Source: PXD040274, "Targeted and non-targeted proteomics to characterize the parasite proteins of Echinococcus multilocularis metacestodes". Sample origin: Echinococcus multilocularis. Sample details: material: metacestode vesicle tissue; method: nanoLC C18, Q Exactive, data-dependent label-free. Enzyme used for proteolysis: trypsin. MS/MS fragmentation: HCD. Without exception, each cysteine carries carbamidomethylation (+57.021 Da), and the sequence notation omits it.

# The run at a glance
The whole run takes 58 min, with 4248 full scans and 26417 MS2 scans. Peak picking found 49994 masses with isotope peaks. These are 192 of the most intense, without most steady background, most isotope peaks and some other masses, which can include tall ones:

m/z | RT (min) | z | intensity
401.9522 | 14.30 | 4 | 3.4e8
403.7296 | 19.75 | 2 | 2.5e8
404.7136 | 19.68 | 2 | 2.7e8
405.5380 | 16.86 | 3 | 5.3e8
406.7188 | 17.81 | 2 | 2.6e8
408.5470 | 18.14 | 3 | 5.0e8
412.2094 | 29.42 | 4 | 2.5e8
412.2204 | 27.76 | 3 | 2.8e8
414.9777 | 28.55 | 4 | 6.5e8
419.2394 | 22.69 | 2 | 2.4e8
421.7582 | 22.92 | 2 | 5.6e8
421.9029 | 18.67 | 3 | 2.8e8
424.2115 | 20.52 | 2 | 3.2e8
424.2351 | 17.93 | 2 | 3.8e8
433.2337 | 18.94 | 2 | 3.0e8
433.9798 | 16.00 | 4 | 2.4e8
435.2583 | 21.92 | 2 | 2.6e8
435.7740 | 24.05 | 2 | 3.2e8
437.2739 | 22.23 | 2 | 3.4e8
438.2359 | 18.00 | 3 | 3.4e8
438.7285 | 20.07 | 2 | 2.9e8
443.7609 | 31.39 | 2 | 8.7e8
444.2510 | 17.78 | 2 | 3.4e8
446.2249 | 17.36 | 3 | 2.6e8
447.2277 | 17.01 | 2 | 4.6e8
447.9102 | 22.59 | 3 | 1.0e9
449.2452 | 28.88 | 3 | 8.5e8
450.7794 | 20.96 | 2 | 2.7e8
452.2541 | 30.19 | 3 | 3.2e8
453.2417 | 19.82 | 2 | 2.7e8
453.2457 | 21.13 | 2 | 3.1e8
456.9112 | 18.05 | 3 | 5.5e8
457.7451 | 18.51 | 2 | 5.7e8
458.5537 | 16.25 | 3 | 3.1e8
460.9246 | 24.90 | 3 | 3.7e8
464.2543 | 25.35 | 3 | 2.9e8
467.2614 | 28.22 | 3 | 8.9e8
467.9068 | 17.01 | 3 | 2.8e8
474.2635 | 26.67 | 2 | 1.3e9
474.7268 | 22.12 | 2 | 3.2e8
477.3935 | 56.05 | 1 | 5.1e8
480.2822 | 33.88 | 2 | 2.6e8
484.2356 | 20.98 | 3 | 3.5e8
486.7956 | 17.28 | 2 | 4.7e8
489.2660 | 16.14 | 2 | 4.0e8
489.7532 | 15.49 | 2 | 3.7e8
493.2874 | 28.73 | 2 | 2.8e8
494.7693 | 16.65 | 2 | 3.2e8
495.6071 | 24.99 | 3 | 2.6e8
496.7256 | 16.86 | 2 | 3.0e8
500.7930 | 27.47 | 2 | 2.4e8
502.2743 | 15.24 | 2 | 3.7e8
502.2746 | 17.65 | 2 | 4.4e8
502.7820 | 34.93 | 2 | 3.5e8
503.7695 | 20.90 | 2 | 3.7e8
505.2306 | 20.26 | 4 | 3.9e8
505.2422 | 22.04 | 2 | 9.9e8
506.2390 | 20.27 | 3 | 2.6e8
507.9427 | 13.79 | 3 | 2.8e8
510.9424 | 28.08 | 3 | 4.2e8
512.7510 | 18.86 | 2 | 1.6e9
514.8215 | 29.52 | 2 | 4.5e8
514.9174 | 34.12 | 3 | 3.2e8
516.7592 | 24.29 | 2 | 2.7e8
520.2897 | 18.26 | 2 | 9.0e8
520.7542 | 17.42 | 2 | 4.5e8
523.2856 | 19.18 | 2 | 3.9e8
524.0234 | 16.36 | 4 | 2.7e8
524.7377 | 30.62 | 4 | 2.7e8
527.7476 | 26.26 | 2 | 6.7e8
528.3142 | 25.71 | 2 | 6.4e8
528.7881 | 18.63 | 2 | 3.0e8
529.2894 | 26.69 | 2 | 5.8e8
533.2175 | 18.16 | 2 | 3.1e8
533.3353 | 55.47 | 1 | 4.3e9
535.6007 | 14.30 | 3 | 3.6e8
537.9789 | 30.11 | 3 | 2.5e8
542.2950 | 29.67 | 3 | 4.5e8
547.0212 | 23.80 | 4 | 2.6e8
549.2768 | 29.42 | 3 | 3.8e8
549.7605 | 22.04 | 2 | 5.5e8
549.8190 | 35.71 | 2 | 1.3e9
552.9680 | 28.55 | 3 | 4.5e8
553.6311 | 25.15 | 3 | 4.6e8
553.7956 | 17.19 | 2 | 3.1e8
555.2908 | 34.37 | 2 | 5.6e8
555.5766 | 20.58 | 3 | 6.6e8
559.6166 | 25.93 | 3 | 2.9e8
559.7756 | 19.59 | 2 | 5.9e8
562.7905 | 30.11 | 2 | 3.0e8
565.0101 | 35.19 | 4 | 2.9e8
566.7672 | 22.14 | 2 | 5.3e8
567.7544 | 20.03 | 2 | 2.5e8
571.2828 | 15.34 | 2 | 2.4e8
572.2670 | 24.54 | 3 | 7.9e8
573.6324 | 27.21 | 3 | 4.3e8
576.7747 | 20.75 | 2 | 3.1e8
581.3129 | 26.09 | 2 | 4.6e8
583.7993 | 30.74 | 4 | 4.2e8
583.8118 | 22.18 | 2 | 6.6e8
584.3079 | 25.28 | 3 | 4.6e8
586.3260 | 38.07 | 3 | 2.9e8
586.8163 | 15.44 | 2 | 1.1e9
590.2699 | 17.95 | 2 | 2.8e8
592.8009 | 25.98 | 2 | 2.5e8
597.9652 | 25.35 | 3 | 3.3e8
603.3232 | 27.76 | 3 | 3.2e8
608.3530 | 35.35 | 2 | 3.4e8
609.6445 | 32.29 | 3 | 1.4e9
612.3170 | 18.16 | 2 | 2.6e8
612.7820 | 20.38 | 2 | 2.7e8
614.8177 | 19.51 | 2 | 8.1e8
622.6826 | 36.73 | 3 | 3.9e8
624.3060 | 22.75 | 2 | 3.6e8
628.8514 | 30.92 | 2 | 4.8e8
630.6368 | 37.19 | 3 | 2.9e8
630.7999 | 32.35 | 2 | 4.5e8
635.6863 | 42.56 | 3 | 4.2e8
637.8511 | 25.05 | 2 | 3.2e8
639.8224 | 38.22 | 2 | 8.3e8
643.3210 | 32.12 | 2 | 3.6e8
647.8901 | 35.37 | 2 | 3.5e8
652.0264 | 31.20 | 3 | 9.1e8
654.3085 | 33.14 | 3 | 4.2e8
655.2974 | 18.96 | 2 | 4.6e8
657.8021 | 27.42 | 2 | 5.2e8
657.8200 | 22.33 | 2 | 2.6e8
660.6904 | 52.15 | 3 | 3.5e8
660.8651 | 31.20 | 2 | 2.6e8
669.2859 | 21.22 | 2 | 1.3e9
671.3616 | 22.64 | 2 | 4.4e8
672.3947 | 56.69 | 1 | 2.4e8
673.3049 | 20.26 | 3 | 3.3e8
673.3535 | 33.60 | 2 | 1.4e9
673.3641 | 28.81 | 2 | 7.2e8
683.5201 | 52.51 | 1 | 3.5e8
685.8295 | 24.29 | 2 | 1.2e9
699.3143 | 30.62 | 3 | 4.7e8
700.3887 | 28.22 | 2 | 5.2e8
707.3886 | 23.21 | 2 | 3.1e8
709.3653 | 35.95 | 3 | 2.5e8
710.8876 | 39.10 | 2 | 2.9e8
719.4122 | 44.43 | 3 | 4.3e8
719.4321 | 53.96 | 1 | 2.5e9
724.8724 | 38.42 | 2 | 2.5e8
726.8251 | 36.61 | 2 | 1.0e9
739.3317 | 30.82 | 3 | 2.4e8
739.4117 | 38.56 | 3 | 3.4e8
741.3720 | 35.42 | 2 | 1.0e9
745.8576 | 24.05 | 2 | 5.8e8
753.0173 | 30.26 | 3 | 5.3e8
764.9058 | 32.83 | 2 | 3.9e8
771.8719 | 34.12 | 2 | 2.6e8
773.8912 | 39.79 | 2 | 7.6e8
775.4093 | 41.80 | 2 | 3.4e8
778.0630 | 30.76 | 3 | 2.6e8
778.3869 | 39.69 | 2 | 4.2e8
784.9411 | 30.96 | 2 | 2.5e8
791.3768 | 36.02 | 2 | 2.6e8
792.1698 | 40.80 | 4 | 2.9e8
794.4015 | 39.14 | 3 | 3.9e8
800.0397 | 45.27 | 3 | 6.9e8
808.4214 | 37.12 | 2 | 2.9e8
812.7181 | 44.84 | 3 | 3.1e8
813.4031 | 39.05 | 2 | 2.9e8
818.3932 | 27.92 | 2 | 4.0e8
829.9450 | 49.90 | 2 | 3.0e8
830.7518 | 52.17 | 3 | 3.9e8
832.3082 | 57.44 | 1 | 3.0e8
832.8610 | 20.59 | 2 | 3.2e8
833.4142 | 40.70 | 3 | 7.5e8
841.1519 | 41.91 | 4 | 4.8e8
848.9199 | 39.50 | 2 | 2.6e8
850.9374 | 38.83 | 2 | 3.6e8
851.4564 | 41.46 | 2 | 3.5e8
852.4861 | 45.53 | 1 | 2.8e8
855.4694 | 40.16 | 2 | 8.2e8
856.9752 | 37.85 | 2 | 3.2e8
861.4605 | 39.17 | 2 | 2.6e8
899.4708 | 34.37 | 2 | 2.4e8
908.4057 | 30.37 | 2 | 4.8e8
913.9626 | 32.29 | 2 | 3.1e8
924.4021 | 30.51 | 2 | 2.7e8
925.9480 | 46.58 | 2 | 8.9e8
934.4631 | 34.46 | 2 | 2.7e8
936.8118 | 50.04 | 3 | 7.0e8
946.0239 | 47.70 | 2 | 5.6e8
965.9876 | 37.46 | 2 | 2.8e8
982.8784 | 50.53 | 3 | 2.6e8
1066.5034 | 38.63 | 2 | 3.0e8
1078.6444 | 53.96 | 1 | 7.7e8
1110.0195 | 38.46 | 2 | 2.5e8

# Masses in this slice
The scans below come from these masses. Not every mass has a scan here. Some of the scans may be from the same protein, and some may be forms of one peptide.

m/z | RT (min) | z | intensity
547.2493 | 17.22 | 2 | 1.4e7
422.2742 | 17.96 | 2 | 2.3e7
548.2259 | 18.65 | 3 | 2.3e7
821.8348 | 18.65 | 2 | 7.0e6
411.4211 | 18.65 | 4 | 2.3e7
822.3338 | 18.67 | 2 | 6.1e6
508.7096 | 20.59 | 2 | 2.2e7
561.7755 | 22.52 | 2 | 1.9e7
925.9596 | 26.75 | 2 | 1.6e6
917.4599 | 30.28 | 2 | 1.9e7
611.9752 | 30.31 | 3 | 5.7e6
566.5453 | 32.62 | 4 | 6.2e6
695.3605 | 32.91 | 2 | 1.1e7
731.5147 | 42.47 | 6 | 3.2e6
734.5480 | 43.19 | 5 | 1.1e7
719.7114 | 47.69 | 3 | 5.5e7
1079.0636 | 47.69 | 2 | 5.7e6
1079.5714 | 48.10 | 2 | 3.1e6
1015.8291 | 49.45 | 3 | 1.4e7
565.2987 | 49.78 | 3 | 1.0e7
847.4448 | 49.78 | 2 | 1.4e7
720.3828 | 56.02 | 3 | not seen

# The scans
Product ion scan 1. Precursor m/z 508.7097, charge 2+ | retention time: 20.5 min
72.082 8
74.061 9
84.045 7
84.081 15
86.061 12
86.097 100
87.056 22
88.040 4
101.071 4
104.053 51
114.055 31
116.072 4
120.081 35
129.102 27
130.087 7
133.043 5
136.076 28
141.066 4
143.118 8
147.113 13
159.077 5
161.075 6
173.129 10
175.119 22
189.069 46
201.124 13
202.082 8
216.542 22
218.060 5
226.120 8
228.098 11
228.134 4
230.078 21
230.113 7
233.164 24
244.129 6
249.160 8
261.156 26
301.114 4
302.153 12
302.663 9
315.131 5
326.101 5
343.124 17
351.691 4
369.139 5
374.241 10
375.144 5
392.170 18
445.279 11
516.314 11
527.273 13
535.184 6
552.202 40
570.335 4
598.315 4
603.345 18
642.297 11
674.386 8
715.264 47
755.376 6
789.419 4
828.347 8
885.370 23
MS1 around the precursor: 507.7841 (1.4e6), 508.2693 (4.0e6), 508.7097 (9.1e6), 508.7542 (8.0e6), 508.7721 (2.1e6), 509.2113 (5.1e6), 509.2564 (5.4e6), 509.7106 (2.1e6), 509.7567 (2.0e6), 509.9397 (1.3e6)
Fragment assignments: 175.119 y1 +R, 392.170 y3 +GC, 552.202 y4 +C, 715.264 y5 +Y, 828.347 y6 +L, 885.370 y7 +G, 189.069 b2 +MG, 302.153 b3 +L, 375.144 y3-NH3, 161.075 a2, 218.060 internal-CG, 86.097 L/I immonium, 104.053 M immonium, 133.043 C(cam) immonium, 136.076 Y immonium
Best match: MGLYCGCR
Match confidence: very high
From: ATP-dependent 6-phosphofructokinase (EmuJ_001128600, A0A068YG69)

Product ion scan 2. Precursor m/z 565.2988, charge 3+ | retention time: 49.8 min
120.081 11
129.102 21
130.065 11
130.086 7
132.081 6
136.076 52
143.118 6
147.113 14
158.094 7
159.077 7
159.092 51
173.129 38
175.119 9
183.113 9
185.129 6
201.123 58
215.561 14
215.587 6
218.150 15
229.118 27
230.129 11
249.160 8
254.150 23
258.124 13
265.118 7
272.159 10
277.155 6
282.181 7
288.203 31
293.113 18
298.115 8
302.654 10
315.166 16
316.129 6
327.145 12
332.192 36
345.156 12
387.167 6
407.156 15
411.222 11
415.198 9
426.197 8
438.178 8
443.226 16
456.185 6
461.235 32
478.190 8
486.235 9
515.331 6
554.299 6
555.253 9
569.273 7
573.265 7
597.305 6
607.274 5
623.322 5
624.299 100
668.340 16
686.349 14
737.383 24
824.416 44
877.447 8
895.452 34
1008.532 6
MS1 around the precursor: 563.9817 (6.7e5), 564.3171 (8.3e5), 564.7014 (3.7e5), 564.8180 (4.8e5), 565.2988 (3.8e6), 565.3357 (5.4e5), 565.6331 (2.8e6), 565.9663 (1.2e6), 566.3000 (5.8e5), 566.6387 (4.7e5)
Fragment assignments: 147.113 y1 +K, 218.150 y2 +A, 332.192 y3 +N, 461.235 y4 +E, 624.299 y5 +Y, 737.383 y6 +L, 824.416 y7 +S, 895.452 y8 +A, 1008.532 y9 +L, 229.118 b2 +VE, 415.198 b3 +W, 486.235 b4 +A, 573.265 b5 +S, 686.349 b6 +L, 129.102 y1-H2O, 130.086 y1-NH3, 315.166 y3-NH3, 443.226 y4-H2O, 607.274 y5-NH3, 877.447 y8-H2O, 555.253 b5-H2O, 668.340 b6-H2O, 201.123 a2, 159.077 internal-AS, 185.129 internal-LA, 230.129 internal-WA-CO, 249.160 internal-LY-CO, 254.150 internal-ASL-H2O, 258.124 internal-WA, 265.118 internal-YE-CO, 272.159 internal-ASL, 277.155 internal-LY, 293.113 internal-YE, 316.129 internal-EW, 327.145 internal-WAS-H2O, 345.156 internal-WAS, 387.167 internal-EWA, 407.156 internal-YEN, 478.190 internal-YENA, 136.076 Y immonium, 159.092 W immonium
Best match: VEWASLLASLYENAK
Match confidence: very high
From: ATP-dependent 6-phosphofructokinase (EmuJ_001128600, A0A068YG69)

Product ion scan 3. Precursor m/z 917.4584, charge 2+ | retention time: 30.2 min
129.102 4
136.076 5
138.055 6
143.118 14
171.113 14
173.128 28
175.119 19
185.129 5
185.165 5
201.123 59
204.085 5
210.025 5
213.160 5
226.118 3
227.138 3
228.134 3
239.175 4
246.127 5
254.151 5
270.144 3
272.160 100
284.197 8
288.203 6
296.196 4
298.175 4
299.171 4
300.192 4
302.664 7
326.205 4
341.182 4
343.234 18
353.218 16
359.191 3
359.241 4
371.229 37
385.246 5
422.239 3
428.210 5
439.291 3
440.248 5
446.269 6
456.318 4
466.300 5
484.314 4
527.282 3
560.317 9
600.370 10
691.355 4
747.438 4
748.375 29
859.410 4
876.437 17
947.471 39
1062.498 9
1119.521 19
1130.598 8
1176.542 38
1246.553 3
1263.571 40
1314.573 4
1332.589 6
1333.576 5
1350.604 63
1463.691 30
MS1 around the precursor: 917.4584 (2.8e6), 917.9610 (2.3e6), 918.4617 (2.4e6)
Fragment assignments: 175.119 y1 +R, 288.203 y2 +I, 359.241 y3 +A, 446.269 y4 +S, 560.317 y5 +N, 691.355 y6 +M, 748.375 y7 +G, 876.437 y8 +Q, 947.471 y9 +A, 1062.498 y10 +D, 1119.521 y11 +G, 1176.542 y12 +G, 1263.571 y13 +S, 1350.604 y14 +S, 1463.691 y15 +L, 201.123 b2 +SI, 272.160 b3 +A, 371.229 b4 +V, 484.314 b5 +L, 859.410 y8-NH3, 1246.553 y13-NH3, 1332.589 y14-H2O, 1333.576 y14-NH3, 254.151 b3-H2O, 353.218 b4-H2O, 466.300 b5-H2O, 173.128 a2, 343.234 a4, 456.318 a5, 143.118 internal-AV-CO, 171.113 internal-AV, 185.129 internal-IA, 185.165 internal-VL-CO, 213.160 internal-VL, 284.197 internal-IAV, 300.192 internal-VLS
Best match: SIAVLSSGGDAQGMNSAIR
Match confidence: very high
From: ATP-dependent 6-phosphofructokinase (EmuJ_001128600, A0A068YG69)

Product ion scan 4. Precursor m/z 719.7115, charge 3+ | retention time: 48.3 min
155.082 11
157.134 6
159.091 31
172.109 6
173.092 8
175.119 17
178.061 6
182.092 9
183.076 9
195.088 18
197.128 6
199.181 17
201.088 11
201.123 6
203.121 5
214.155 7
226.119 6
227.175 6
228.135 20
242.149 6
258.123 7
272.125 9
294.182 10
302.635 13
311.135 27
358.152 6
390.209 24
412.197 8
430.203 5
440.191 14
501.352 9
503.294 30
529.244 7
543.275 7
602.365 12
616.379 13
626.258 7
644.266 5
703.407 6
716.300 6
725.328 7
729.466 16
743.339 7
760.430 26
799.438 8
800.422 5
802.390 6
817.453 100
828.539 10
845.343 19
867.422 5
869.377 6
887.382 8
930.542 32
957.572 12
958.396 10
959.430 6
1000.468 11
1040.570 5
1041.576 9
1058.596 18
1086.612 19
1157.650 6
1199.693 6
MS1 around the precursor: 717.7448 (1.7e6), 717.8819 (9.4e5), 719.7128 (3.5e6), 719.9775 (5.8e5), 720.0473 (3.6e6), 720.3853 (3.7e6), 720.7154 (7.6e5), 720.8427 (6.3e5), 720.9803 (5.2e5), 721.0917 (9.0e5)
Fragment assignments: 175.119 y1 +R, 390.209 y4 +GSA, 503.294 y5 +I, 602.365 y6 +V, 703.407 y7 +T, 760.430 y8 +G, 817.453 y9 +G, 930.542 y10 +L, 1058.596 y11 +Q, 1157.650 y12 +V, 201.088 b2 +EA, 272.125 b3 +A, 529.244 b5 +WA, 644.266 b6 +D, 743.339 b7 +V, 887.382 b9 +SG, 1000.468 b10 +I, 799.438 y9-H2O, 800.422 y9-NH3, 1040.570 y11-H2O, 1041.576 y11-NH3, 183.076 b2-H2O, 440.191 b4-H2O, 626.258 b6-H2O, 725.328 b7-H2O, 869.377 b9-H2O, 173.092 a2, 201.123 internal-TV, 214.155 internal-QL-CO, 228.135 internal-VQ, 242.149 internal-QL, 258.123 internal-AW, 159.091 W immonium
Best match: EAAWADVSGIVQLGGTVIGSAR
Match confidence: very high
From: ATP-dependent 6-phosphofructokinase (EmuJ_001128600, A0A068YG69)
Likely also present: GHYTEGAELIEEVLDVVRK (3+, m/z 719.71): 195.088 b2, 358.152 b3, 501.352 y4, 616.379 y5, 716.300 b7, 729.466 y6, 845.343 b8, 957.572 y8, 1086.612 y9, 1199.693 y10

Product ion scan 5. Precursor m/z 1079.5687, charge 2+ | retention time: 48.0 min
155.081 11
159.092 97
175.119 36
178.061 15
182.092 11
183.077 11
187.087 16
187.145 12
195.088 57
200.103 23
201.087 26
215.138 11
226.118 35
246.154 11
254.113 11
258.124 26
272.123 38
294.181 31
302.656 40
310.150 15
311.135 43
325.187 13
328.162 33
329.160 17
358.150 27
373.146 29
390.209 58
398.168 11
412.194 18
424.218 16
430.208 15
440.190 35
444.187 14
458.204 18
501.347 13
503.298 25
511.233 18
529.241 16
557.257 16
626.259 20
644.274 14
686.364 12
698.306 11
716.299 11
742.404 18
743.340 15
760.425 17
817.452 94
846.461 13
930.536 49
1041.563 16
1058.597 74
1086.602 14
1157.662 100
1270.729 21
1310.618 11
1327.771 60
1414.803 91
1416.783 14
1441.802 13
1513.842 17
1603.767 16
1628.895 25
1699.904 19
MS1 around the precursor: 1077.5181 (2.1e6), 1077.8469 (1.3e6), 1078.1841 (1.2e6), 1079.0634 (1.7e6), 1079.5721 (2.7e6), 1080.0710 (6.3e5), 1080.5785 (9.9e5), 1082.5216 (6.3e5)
Fragment assignments: 175.119 y1 +R, 246.154 y2 +A, 390.209 y4 +GS, 503.298 y5 +I, 760.425 y8 +GTV, 817.452 y9 +G, 930.536 y10 +L, 1058.597 y11 +Q, 1157.662 y12 +V, 1327.771 y14 +GI, 1414.803 y15 +S, 1628.895 y17 +DV, 201.087 b2 +EA, 272.123 b3 +A, 458.204 b4 +W, 529.241 b5 +A, 644.274 b6 +D, 743.340 b7 +V, 1041.563 y11-NH3, 183.077 b2-H2O, 254.113 b3-H2O, 440.190 b4-H2O, 511.233 b5-H2O, 626.259 b6-H2O, 430.208 a4, 258.124 internal-AW, 329.160 internal-AAW, 444.187 internal-AWAD, 159.092 W immonium
Best match: EAAWADVSGIVQLGGTVIGSAR with an M+1 precursor
Match confidence: very high
From: ATP-dependent 6-phosphofructokinase (EmuJ_001128600, A0A068YG69)

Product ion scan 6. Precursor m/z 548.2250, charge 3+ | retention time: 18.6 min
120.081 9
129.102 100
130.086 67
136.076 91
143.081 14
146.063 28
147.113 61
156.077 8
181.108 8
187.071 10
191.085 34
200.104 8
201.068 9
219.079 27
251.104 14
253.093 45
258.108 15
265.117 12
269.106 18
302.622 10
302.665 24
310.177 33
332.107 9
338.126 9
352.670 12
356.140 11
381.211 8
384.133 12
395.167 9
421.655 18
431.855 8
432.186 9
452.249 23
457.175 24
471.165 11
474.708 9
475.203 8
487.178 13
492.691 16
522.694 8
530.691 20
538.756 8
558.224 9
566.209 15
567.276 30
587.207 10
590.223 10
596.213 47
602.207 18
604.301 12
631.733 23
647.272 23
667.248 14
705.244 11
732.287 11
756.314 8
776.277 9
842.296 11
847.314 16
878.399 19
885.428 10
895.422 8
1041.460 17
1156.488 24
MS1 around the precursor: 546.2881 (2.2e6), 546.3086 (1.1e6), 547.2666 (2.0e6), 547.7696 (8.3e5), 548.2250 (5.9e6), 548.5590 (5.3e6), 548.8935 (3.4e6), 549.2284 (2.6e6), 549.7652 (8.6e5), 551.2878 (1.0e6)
Fragment assignments: 147.113 y1 +K, 310.177 y2 +Y, 381.211 y3 +A, 452.249 y4 +A, 567.276 y5 +D, 352.670 y6++ +H, 878.399 y8 +SS, 1041.460 y9 +Y, 1156.488 y10 +D, 647.272 y11++ +H, 431.855 y11+++, 756.314 y13++ +SM, 219.079 b2 +MS, 487.178 b4 +MH, 602.207 b5 +D, 596.213 b10++, 631.733 b11++ +A, 667.248 b12++ +A, 129.102 y1-H2O, 130.086 y1-NH3, 201.068 b2-H2O, 332.107 b3-H2O, 587.207 b10-H2O++, 191.085 a2, 143.081 internal-AA, 187.071 internal-DA, 251.104 internal-YS, 253.093 internal-HD, 258.108 internal-DAA, 269.106 internal-MH, 338.126 internal-SMH-H2O, 356.140 internal-SMH, 384.133 internal-MHD, 395.167 internal-HDAA, 471.165 internal-SMHD, 136.076 Y immonium, 432.186 y11+++ iso1
Best match: MSMHDYSSHDAAYK
Match confidence: very high
From: ATP-dependent 6-phosphofructokinase (EmuJ_001128600, A0A068YG69)

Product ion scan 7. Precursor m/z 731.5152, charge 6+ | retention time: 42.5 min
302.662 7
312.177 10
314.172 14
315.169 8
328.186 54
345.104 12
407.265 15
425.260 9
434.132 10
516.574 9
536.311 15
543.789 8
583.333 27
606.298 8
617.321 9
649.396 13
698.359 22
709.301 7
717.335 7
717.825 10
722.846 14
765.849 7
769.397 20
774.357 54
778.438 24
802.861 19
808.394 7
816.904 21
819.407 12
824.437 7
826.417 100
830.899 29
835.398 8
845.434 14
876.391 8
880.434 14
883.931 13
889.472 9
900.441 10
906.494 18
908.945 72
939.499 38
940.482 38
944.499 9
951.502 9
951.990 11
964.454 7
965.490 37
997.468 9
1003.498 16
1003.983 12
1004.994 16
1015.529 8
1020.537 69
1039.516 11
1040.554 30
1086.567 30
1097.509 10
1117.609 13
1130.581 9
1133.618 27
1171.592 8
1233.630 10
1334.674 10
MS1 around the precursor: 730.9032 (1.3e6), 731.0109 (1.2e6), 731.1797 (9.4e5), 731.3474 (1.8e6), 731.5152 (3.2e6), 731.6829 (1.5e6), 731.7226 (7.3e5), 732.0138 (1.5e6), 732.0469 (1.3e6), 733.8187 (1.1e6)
Fragment assignments: 312.177 y2 +HR, 425.260 y3 +L, 583.333 y5 +SA, 698.359 y6 +D, 769.397 y7 +A, 826.417 y8 +G, 939.499 y9 +I, 1040.554 y10 +T, 1171.592 y11 +M, 722.846 y14++ +GTD, 802.861 y15++ +C, 876.391 y16++ +F, 717.335 b12++, 774.357 b13++ +N, 516.574 b13+++, 830.899 b14++ +I, 880.434 b15++ +V, 908.945 b16++ +G, 606.298 b16+++, 965.490 b17++ +I, 765.849 b13-NH3++, 345.104 internal-DND, 434.132 internal-CGTD
Best match: ITDEEKSNHEHLNIVGIVGSIDNDFCGTDMTIGADSALHR with an M+3 precursor
Match confidence: high
From: ATP-dependent 6-phosphofructokinase (EmuJ_001128600, A0A068YG69)

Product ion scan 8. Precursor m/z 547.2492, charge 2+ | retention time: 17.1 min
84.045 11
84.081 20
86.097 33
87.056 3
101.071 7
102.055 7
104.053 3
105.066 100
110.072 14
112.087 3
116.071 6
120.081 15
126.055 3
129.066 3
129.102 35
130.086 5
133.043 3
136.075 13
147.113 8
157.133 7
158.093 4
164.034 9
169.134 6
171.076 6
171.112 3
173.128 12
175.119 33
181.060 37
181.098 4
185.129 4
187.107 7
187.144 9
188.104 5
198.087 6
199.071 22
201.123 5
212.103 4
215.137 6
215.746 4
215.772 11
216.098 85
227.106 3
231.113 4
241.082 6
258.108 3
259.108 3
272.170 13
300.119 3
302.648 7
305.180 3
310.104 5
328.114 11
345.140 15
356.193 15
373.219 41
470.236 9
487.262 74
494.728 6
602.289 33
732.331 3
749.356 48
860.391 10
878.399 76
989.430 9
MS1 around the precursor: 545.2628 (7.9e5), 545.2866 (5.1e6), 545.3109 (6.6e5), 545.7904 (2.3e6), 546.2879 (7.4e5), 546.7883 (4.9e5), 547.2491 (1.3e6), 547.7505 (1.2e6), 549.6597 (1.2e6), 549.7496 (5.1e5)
Fragment assignments: 175.119 y1 +R, 373.219 y3 +PT, 487.262 y4 +N, 602.289 y5 +D, 749.356 y6 +F, 878.399 y7 +E, 216.098 b2 +SQ, 345.140 b3 +E, 158.093 y1-NH3, 356.193 y3-NH3, 470.236 y4-NH3, 732.331 y6-NH3, 860.391 y7-H2O, 989.430 y8-NH3, 494.728 y8-H2O++, 198.087 b2-H2O, 199.071 b2-NH3, 328.114 b3-NH3, 188.104 a2, 212.103 internal-NP, 258.108 internal-QE, 84.045 E-H2O immonium, 87.056 N immonium, 101.071 Q immonium, 102.055 E immonium, 112.087 R-NH3 immonium, 120.081 F immonium
Best match: SQEFDNPTR
Match confidence: very high
From: ATP-dependent 6-phosphofructokinase (EmuJ_001128600, A0A068YG69)

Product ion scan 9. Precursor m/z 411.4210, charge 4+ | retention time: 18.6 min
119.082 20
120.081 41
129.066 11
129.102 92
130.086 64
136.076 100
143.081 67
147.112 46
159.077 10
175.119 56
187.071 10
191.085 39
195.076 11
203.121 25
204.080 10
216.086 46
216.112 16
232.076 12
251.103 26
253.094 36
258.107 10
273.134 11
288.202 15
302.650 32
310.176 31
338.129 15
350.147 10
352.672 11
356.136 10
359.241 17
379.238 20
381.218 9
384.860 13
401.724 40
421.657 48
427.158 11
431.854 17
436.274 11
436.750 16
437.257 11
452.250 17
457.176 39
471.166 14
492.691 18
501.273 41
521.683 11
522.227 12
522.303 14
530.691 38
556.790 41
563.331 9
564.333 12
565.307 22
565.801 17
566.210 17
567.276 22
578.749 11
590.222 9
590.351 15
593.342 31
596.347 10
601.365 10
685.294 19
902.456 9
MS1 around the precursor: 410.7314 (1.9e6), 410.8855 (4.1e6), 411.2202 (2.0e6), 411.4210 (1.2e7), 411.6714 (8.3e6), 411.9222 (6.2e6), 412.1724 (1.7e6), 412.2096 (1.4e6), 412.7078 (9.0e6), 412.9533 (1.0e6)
Same neutral mass as scan 6, in a different charge state and at about the same time. Recurring here: scan 6's y1, y2, y4, y5, y6++ and y11+++.
Fragment assignments: 147.112 y1 +K, 310.176 y2 +Y, 452.250 y4 +AA, 567.276 y5 +D, 352.672 y6++ +H, 578.749 y10++, 431.854 y11+++ +H, 129.102 y1-H2O, 130.086 y1-NH3, 191.085 a2, 258.107 internal-DAA, 338.129 internal-SMH-H2O, 356.136 internal-SMH, 427.158 internal-SSHD, 471.166 internal-SMHD, 136.076 Y immonium
Best match: MSMHDYSSHDAAYK
Match confidence: very high
From: ATP-dependent 6-phosphofructokinase (EmuJ_001128600, A0A068YG69)

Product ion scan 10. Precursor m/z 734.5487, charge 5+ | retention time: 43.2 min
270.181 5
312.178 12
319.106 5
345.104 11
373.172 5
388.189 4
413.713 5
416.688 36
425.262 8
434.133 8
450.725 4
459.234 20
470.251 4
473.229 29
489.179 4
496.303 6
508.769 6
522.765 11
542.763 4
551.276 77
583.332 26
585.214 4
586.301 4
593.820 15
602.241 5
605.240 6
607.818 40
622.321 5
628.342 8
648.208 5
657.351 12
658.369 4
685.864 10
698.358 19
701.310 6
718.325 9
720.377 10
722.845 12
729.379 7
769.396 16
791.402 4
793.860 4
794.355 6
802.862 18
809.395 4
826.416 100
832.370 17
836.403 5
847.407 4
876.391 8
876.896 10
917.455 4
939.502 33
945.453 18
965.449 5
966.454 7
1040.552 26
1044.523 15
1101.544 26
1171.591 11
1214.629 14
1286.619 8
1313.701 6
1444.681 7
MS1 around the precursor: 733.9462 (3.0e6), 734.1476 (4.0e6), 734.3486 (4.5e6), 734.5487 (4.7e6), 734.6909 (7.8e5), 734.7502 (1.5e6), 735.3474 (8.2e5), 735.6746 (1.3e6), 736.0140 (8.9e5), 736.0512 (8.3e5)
Fragment assignments: 312.178 y2 +HR, 425.262 y3 +L, 496.303 y4 +A, 583.332 y5 +S, 698.358 y6 +D, 769.396 y7 +A, 826.416 y8 +G, 413.713 y8++, 939.502 y9 +I, 470.251 y9++, 1040.552 y10 +T, 1171.591 y11 +M, 586.301 y11++, 1286.619 y12 +D, 1444.681 y14 +GT, 722.845 y14++, 802.862 y15++ +C, 876.391 y16++ +F, 605.240 b5, 718.325 b6 +L, 832.370 b7 +N, 416.688 b7++, 945.453 b8 +I, 473.229 b8++, 1044.523 b9 +V, 522.765 b9++, 1101.544 b10 +G, 551.276 b10++, 1214.629 b11 +I, 607.818 b11++, 1313.701 b12 +V, 657.351 b12++, 685.864 b13++ +G, 729.379 b14++ +S, 966.454 b27+++, 809.395 y8-NH3, 793.860 y15-H2O++, 794.355 y15-NH3++, 542.763 b10-NH3++, 720.377 b14-H2O++, 917.455 a8, 270.181 internal-IVG, 319.106 internal-CGT, 345.104 internal-DND, 373.172 internal-GSID, 434.133 internal-CGTD, 876.896 y16++ iso1
Best match: SNHEHLNIVGIVGSIDNDFCGTDMTIGADSALHR with an M+3 precursor
Match confidence: high
From: ATP-dependent 6-phosphofructokinase (EmuJ_001128600, A0A068YG69)

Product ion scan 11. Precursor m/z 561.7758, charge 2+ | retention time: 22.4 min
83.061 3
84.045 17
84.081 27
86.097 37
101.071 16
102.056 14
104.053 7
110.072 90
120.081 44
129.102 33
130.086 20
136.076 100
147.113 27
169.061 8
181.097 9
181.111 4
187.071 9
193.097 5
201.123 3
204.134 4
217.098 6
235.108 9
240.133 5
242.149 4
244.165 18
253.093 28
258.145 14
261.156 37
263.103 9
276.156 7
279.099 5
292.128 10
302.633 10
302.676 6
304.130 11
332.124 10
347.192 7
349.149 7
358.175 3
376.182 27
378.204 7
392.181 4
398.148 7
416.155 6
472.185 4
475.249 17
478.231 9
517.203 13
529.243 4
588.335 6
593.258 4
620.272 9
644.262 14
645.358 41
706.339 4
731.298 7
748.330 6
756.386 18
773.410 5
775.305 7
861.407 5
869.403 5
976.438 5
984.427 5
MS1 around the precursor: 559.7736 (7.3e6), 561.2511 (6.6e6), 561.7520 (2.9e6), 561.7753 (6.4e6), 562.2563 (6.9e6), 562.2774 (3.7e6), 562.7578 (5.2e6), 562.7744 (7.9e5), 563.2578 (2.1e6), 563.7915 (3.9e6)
Fragment assignments: 147.113 y1 +K, 204.134 y2 +G, 261.156 y3 +G, 376.182 y4 +D, 475.249 y5 +V, 588.335 y6 +L, 645.358 y7 +G, 773.410 y8 +Q, 187.071 b2 +EG, 976.438 b10, 129.102 y1-H2O, 130.086 y1-NH3, 358.175 y4-H2O, 756.386 y8-NH3, 378.204 y8-H2O++, 169.061 b2-H2O, 332.124 b3-H2O, 517.203 b5-H2O, 102.056 a1, 292.128 internal-YQ, 349.149 internal-GYQ, 84.045 E-H2O immonium, 84.081 K-NH3 immonium, 86.097 L/I immonium, 101.071 Q immonium, 136.076 Y immonium
Best match: EGYQGLVDGGK
Match confidence: very high
From: ATP-dependent 6-phosphofructokinase (EmuJ_001128600, A0A068YG69)

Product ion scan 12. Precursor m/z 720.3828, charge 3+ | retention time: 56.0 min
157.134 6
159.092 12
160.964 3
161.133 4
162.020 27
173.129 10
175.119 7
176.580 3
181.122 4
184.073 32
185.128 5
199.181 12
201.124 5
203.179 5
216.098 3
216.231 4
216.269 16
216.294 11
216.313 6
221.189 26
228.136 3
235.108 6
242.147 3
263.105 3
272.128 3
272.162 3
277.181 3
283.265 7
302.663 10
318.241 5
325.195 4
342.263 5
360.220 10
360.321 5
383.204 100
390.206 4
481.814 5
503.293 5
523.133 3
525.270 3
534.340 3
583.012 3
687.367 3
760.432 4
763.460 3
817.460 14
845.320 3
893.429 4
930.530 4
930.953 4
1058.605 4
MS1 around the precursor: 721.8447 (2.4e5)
Fragment assignments: 175.119 y1 +R, 390.206 y4 +GSA, 503.293 y5 +I, 760.432 y8 +GTV, 817.460 y9 +G, 930.530 y10 +L, 1058.605 y11 +Q, 272.128 b3 +EAA, 159.092 W immonium
Best match: EAAWADVSGIVQLGGTVIGSAR with an M+2 precursor
Match confidence: high
From: ATP-dependent 6-phosphofructokinase (EmuJ_001128600, A0A068YG69)

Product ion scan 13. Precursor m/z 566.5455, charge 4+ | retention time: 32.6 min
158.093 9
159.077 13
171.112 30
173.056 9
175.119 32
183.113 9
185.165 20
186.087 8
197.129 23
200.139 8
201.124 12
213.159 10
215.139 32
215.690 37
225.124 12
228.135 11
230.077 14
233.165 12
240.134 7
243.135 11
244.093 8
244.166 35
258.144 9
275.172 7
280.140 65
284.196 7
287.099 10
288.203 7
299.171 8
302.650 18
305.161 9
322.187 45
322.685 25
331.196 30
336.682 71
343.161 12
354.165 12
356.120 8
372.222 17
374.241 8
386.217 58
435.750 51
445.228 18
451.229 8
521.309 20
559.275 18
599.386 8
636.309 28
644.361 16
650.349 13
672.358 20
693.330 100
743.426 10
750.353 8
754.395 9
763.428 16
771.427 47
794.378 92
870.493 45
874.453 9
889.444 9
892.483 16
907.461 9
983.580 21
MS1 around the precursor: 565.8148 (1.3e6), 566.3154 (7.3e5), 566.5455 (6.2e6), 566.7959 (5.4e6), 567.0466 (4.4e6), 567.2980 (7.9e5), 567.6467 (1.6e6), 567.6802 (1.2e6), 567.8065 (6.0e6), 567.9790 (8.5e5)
Fragment assignments: 175.119 y1 +R, 322.187 y2 +F, 451.229 y3 +E, 636.309 y5 +AN, 693.330 y6 +G, 794.378 y7 +T, 907.461 y8 +L, 445.228 b4, 559.275 b5 +N, 280.140 b5++, 672.358 b6 +L, 336.682 b6++, 771.427 b7 +V, 386.217 b7++, 870.493 b8 +V, 435.750 b8++, 983.580 b9 +I, 158.093 y1-NH3, 305.161 y2-NH3, 889.444 y8-H2O, 754.395 b7-NH3, 644.361 a6, 743.426 a7, 159.077 internal-TG, 171.112 internal-GI, 173.056 internal-GD, 183.113 internal-SL-H2O, 185.165 internal-LV-CO, 186.087 internal-AN, 197.129 internal-LT-H2O, 200.139 internal-NL-CO, 201.124 internal-SL, 213.159 internal-LV, 215.139 internal-LT, 228.135 internal-NL, 230.077 internal-GGD, 240.134 internal-GSL-H2O, 244.093 internal-NE, 258.144 internal-GSL, 287.099 internal-GGDG, 343.161 internal-IGGD
Best match: HGIHNLVVIGGDGSLTGANEFR
Match confidence: very high
From: ATP-dependent 6-phosphofructokinase (EmuJ_001128600, A0A068YG69)

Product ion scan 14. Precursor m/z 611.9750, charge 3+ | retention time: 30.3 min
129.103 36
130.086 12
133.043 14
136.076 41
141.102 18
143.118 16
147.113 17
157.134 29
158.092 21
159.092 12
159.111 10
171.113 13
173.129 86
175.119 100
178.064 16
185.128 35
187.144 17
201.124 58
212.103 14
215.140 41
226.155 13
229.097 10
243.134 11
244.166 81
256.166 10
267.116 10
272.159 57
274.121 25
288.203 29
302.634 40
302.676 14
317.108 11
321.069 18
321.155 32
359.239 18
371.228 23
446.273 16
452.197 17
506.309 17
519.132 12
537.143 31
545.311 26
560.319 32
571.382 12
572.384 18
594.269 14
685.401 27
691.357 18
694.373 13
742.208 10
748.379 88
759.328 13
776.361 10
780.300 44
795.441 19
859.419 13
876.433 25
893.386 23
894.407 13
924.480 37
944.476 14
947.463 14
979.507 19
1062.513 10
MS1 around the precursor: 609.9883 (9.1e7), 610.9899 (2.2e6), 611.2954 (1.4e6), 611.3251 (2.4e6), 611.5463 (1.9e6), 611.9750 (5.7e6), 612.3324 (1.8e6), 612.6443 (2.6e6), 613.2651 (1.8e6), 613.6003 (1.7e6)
The same neutral mass as scan 3, at another charge and at about the same time. The peaks in common include scan 3's y3, y4, y5, y6, y7, y8, y9 and y10.
Fragment assignments: 175.119 y1 +R, 288.203 y2 +I, 359.239 y3 +A, 446.273 y4 +S, 560.319 y5 +N, 691.357 y6 +M, 748.379 y7 +G, 876.433 y8 +Q, 947.463 y9 +A, 1062.513 y10 +D, 201.124 b2 +SI, 272.159 b3 +A, 371.228 b4 +V, 158.092 y1-NH3, 859.419 y8-NH3, 173.129 a2, 244.166 a3, 143.118 internal-AV-CO, 157.134 internal-IA-CO, 171.113 internal-AV, 185.128 internal-IA, 317.108 internal-SGGD
Best match: SIAVLSSGGDAQGMNSAIR
Match confidence: very high
From: ATP-dependent 6-phosphofructokinase (EmuJ_001128600, A0A068YG69)

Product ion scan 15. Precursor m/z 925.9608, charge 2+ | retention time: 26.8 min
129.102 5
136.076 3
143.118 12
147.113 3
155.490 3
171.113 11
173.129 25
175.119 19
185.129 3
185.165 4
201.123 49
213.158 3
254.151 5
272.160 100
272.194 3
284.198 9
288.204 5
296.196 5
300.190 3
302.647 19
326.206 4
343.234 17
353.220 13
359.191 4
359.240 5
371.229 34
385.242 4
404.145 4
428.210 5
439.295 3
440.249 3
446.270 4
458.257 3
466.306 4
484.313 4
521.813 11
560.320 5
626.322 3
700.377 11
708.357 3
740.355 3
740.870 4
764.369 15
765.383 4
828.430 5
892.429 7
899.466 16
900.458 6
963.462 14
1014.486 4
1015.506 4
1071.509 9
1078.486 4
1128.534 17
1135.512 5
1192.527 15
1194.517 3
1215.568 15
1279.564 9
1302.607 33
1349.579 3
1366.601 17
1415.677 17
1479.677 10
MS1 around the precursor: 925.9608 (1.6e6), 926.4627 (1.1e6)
Fragment assignments: 175.119 y1 +R, 288.204 y2 +I, 359.240 y3 +A, 446.270 y4 +S, 560.320 y5 +N, 764.369 y7 +GM[+15.9949], 892.429 y8 +Q, 963.462 y9 +A, 1078.486 y10 +D, 1135.512 y11 +G, 1192.527 y12 +G, 1279.564 y13 +S, 1366.601 y14 +S, 1479.677 y15 +L, 740.355 y15++, 201.123 b2 +SI, 272.160 b3 +A, 371.229 b4 +V, 484.313 b5 +L, 700.377 y7-CH4SO, 828.430 y8-CH4SO, 899.466 y9-CH4SO, 1128.534 y12-CH4SO, 1215.568 y13-CH4SO, 1302.607 y14-CH4SO, 1349.579 y14-NH3, 1415.677 y15-CH4SO, 254.151 b3-H2O, 353.220 b4-H2O, 466.306 b5-H2O, 173.129 a2, 343.234 a4, 143.118 internal-AV-CO, 171.113 internal-AV, 185.129 internal-IA, 185.165 internal-VL-CO, 213.158 internal-VL, 284.198 internal-IAV, 300.190 internal-VLS
Best match: SIAVLSSGGDAQGM[+15.9949]NSAIR with an M+1 precursor
Match confidence: very high
From: ATP-dependent 6-phosphofructokinase (EmuJ_001128600, A0A068YG69)

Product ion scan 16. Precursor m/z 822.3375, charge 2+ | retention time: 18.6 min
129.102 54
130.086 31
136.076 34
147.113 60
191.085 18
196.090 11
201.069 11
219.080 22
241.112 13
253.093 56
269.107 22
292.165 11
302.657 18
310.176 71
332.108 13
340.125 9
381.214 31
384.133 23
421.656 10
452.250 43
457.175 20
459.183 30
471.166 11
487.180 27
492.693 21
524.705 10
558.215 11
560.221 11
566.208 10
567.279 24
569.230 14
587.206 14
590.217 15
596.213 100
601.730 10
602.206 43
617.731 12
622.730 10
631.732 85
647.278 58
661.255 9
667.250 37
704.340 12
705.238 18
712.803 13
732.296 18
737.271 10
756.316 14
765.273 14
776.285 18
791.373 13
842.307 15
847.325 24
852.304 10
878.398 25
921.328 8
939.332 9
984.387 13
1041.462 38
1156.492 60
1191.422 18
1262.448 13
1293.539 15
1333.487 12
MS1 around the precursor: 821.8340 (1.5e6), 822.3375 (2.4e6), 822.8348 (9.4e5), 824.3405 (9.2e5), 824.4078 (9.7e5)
Fragment assignments: 147.113 y1 +K, 310.176 y2 +Y, 381.214 y3 +A, 452.250 y4 +A, 567.279 y5 +D, 704.340 y6 +H, 791.373 y7 +S, 878.398 y8 +S, 1041.462 y9 +Y, 1156.492 y10 +D, 1293.539 y11 +H, 647.278 y11++, 712.803 y12++ +M, 756.316 y13++ +S, 219.080 b2 +MS, 487.180 b4 +MH, 602.206 b5 +D, 765.273 b6 +Y, 852.304 b7 +S, 939.332 b8 +S, 1191.422 b10 +HD, 596.213 b10++, 1262.448 b11 +A, 631.732 b11++, 1333.487 b12 +A, 667.250 b12++, 129.102 y1-H2O, 130.086 y1-NH3, 292.165 y2-H2O, 201.069 b2-H2O, 332.108 b3-H2O, 921.328 b8-H2O, 587.206 b10-H2O++, 622.730 b11-H2O++, 191.085 a2, 459.183 a4, 737.271 a6, 241.112 internal-MH-CO, 253.093 internal-HD, 269.107 internal-MH, 340.125 internal-SHD, 384.133 internal-MHD, 471.166 internal-SMHD, 136.076 Y immonium
Best match: MSMHDYSSHDAAYK with an M+1 precursor
Match confidence: very high
From: ATP-dependent 6-phosphofructokinase (EmuJ_001128600, A0A068YG69)

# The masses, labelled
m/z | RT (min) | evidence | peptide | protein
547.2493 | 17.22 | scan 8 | SQEFDNPTR | ATP-dependent 6-phosphofructokinase (A0A068YG69)
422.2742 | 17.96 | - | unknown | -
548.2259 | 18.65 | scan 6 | MSMHDYSSHDAAYK | ATP-dependent 6-phosphofructokinase (A0A068YG69)
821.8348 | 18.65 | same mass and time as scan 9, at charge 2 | MSMHDYSSHDAAYK | ATP-dependent 6-phosphofructokinase (A0A068YG69)
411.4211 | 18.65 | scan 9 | MSMHDYSSHDAAYK | ATP-dependent 6-phosphofructokinase (A0A068YG69)
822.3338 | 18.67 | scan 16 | MSMHDYSSHDAAYK with an M+1 precursor | ATP-dependent 6-phosphofructokinase (A0A068YG69)
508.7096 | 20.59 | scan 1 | MGLYCGCR | ATP-dependent 6-phosphofructokinase (A0A068YG69)
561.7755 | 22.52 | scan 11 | EGYQGLVDGGK | ATP-dependent 6-phosphofructokinase (A0A068YG69)
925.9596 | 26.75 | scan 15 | SIAVLSSGGDAQGM[+15.9949]NSAIR with an M+1 precursor | ATP-dependent 6-phosphofructokinase (A0A068YG69)
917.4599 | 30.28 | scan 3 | SIAVLSSGGDAQGMNSAIR | ATP-dependent 6-phosphofructokinase (A0A068YG69)
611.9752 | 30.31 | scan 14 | SIAVLSSGGDAQGMNSAIR | ATP-dependent 6-phosphofructokinase (A0A068YG69)
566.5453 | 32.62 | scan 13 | HGIHNLVVIGGDGSLTGANEFR | ATP-dependent 6-phosphofructokinase (A0A068YG69)
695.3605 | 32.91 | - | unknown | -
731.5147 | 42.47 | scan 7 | ITDEEKSNHEHLNIVGIVGSIDNDFCGTDMTIGADSALHR with an M+3 precursor | ATP-dependent 6-phosphofructokinase (A0A068YG69)
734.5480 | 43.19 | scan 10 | SNHEHLNIVGIVGSIDNDFCGTDMTIGADSALHR with an M+3 precursor | ATP-dependent 6-phosphofructokinase (A0A068YG69)
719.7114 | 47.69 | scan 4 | EAAWADVSGIVQLGGTVIGSAR | ATP-dependent 6-phosphofructokinase (A0A068YG69)
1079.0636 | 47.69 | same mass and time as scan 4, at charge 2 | EAAWADVSGIVQLGGTVIGSAR | ATP-dependent 6-phosphofructokinase (A0A068YG69)
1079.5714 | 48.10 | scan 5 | EAAWADVSGIVQLGGTVIGSAR with an M+1 precursor | ATP-dependent 6-phosphofructokinase (A0A068YG69)
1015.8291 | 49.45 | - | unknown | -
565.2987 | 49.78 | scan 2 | VEWASLLASLYENAK | ATP-dependent 6-phosphofructokinase (A0A068YG69)
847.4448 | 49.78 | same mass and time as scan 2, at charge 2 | VEWASLLASLYENAK | ATP-dependent 6-phosphofructokinase (A0A068YG69)
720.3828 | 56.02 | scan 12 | EAAWADVSGIVQLGGTVIGSAR with an M+2 precursor | ATP-dependent 6-phosphofructokinase (A0A068YG69)

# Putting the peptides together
- Scans 1, 2, 3, 4, 5, 6, 7, 8, 9, 10, 11, 12, 13, 14, 15 and 16: 10 peptides of ATP-dependent 6-phosphofructokinase (EmuJ_001128600, A0A068YG69). These scans cover residues 5-27, 55-73, 78-85, 91-101, 105-126 and 146-222 of its 814 residues.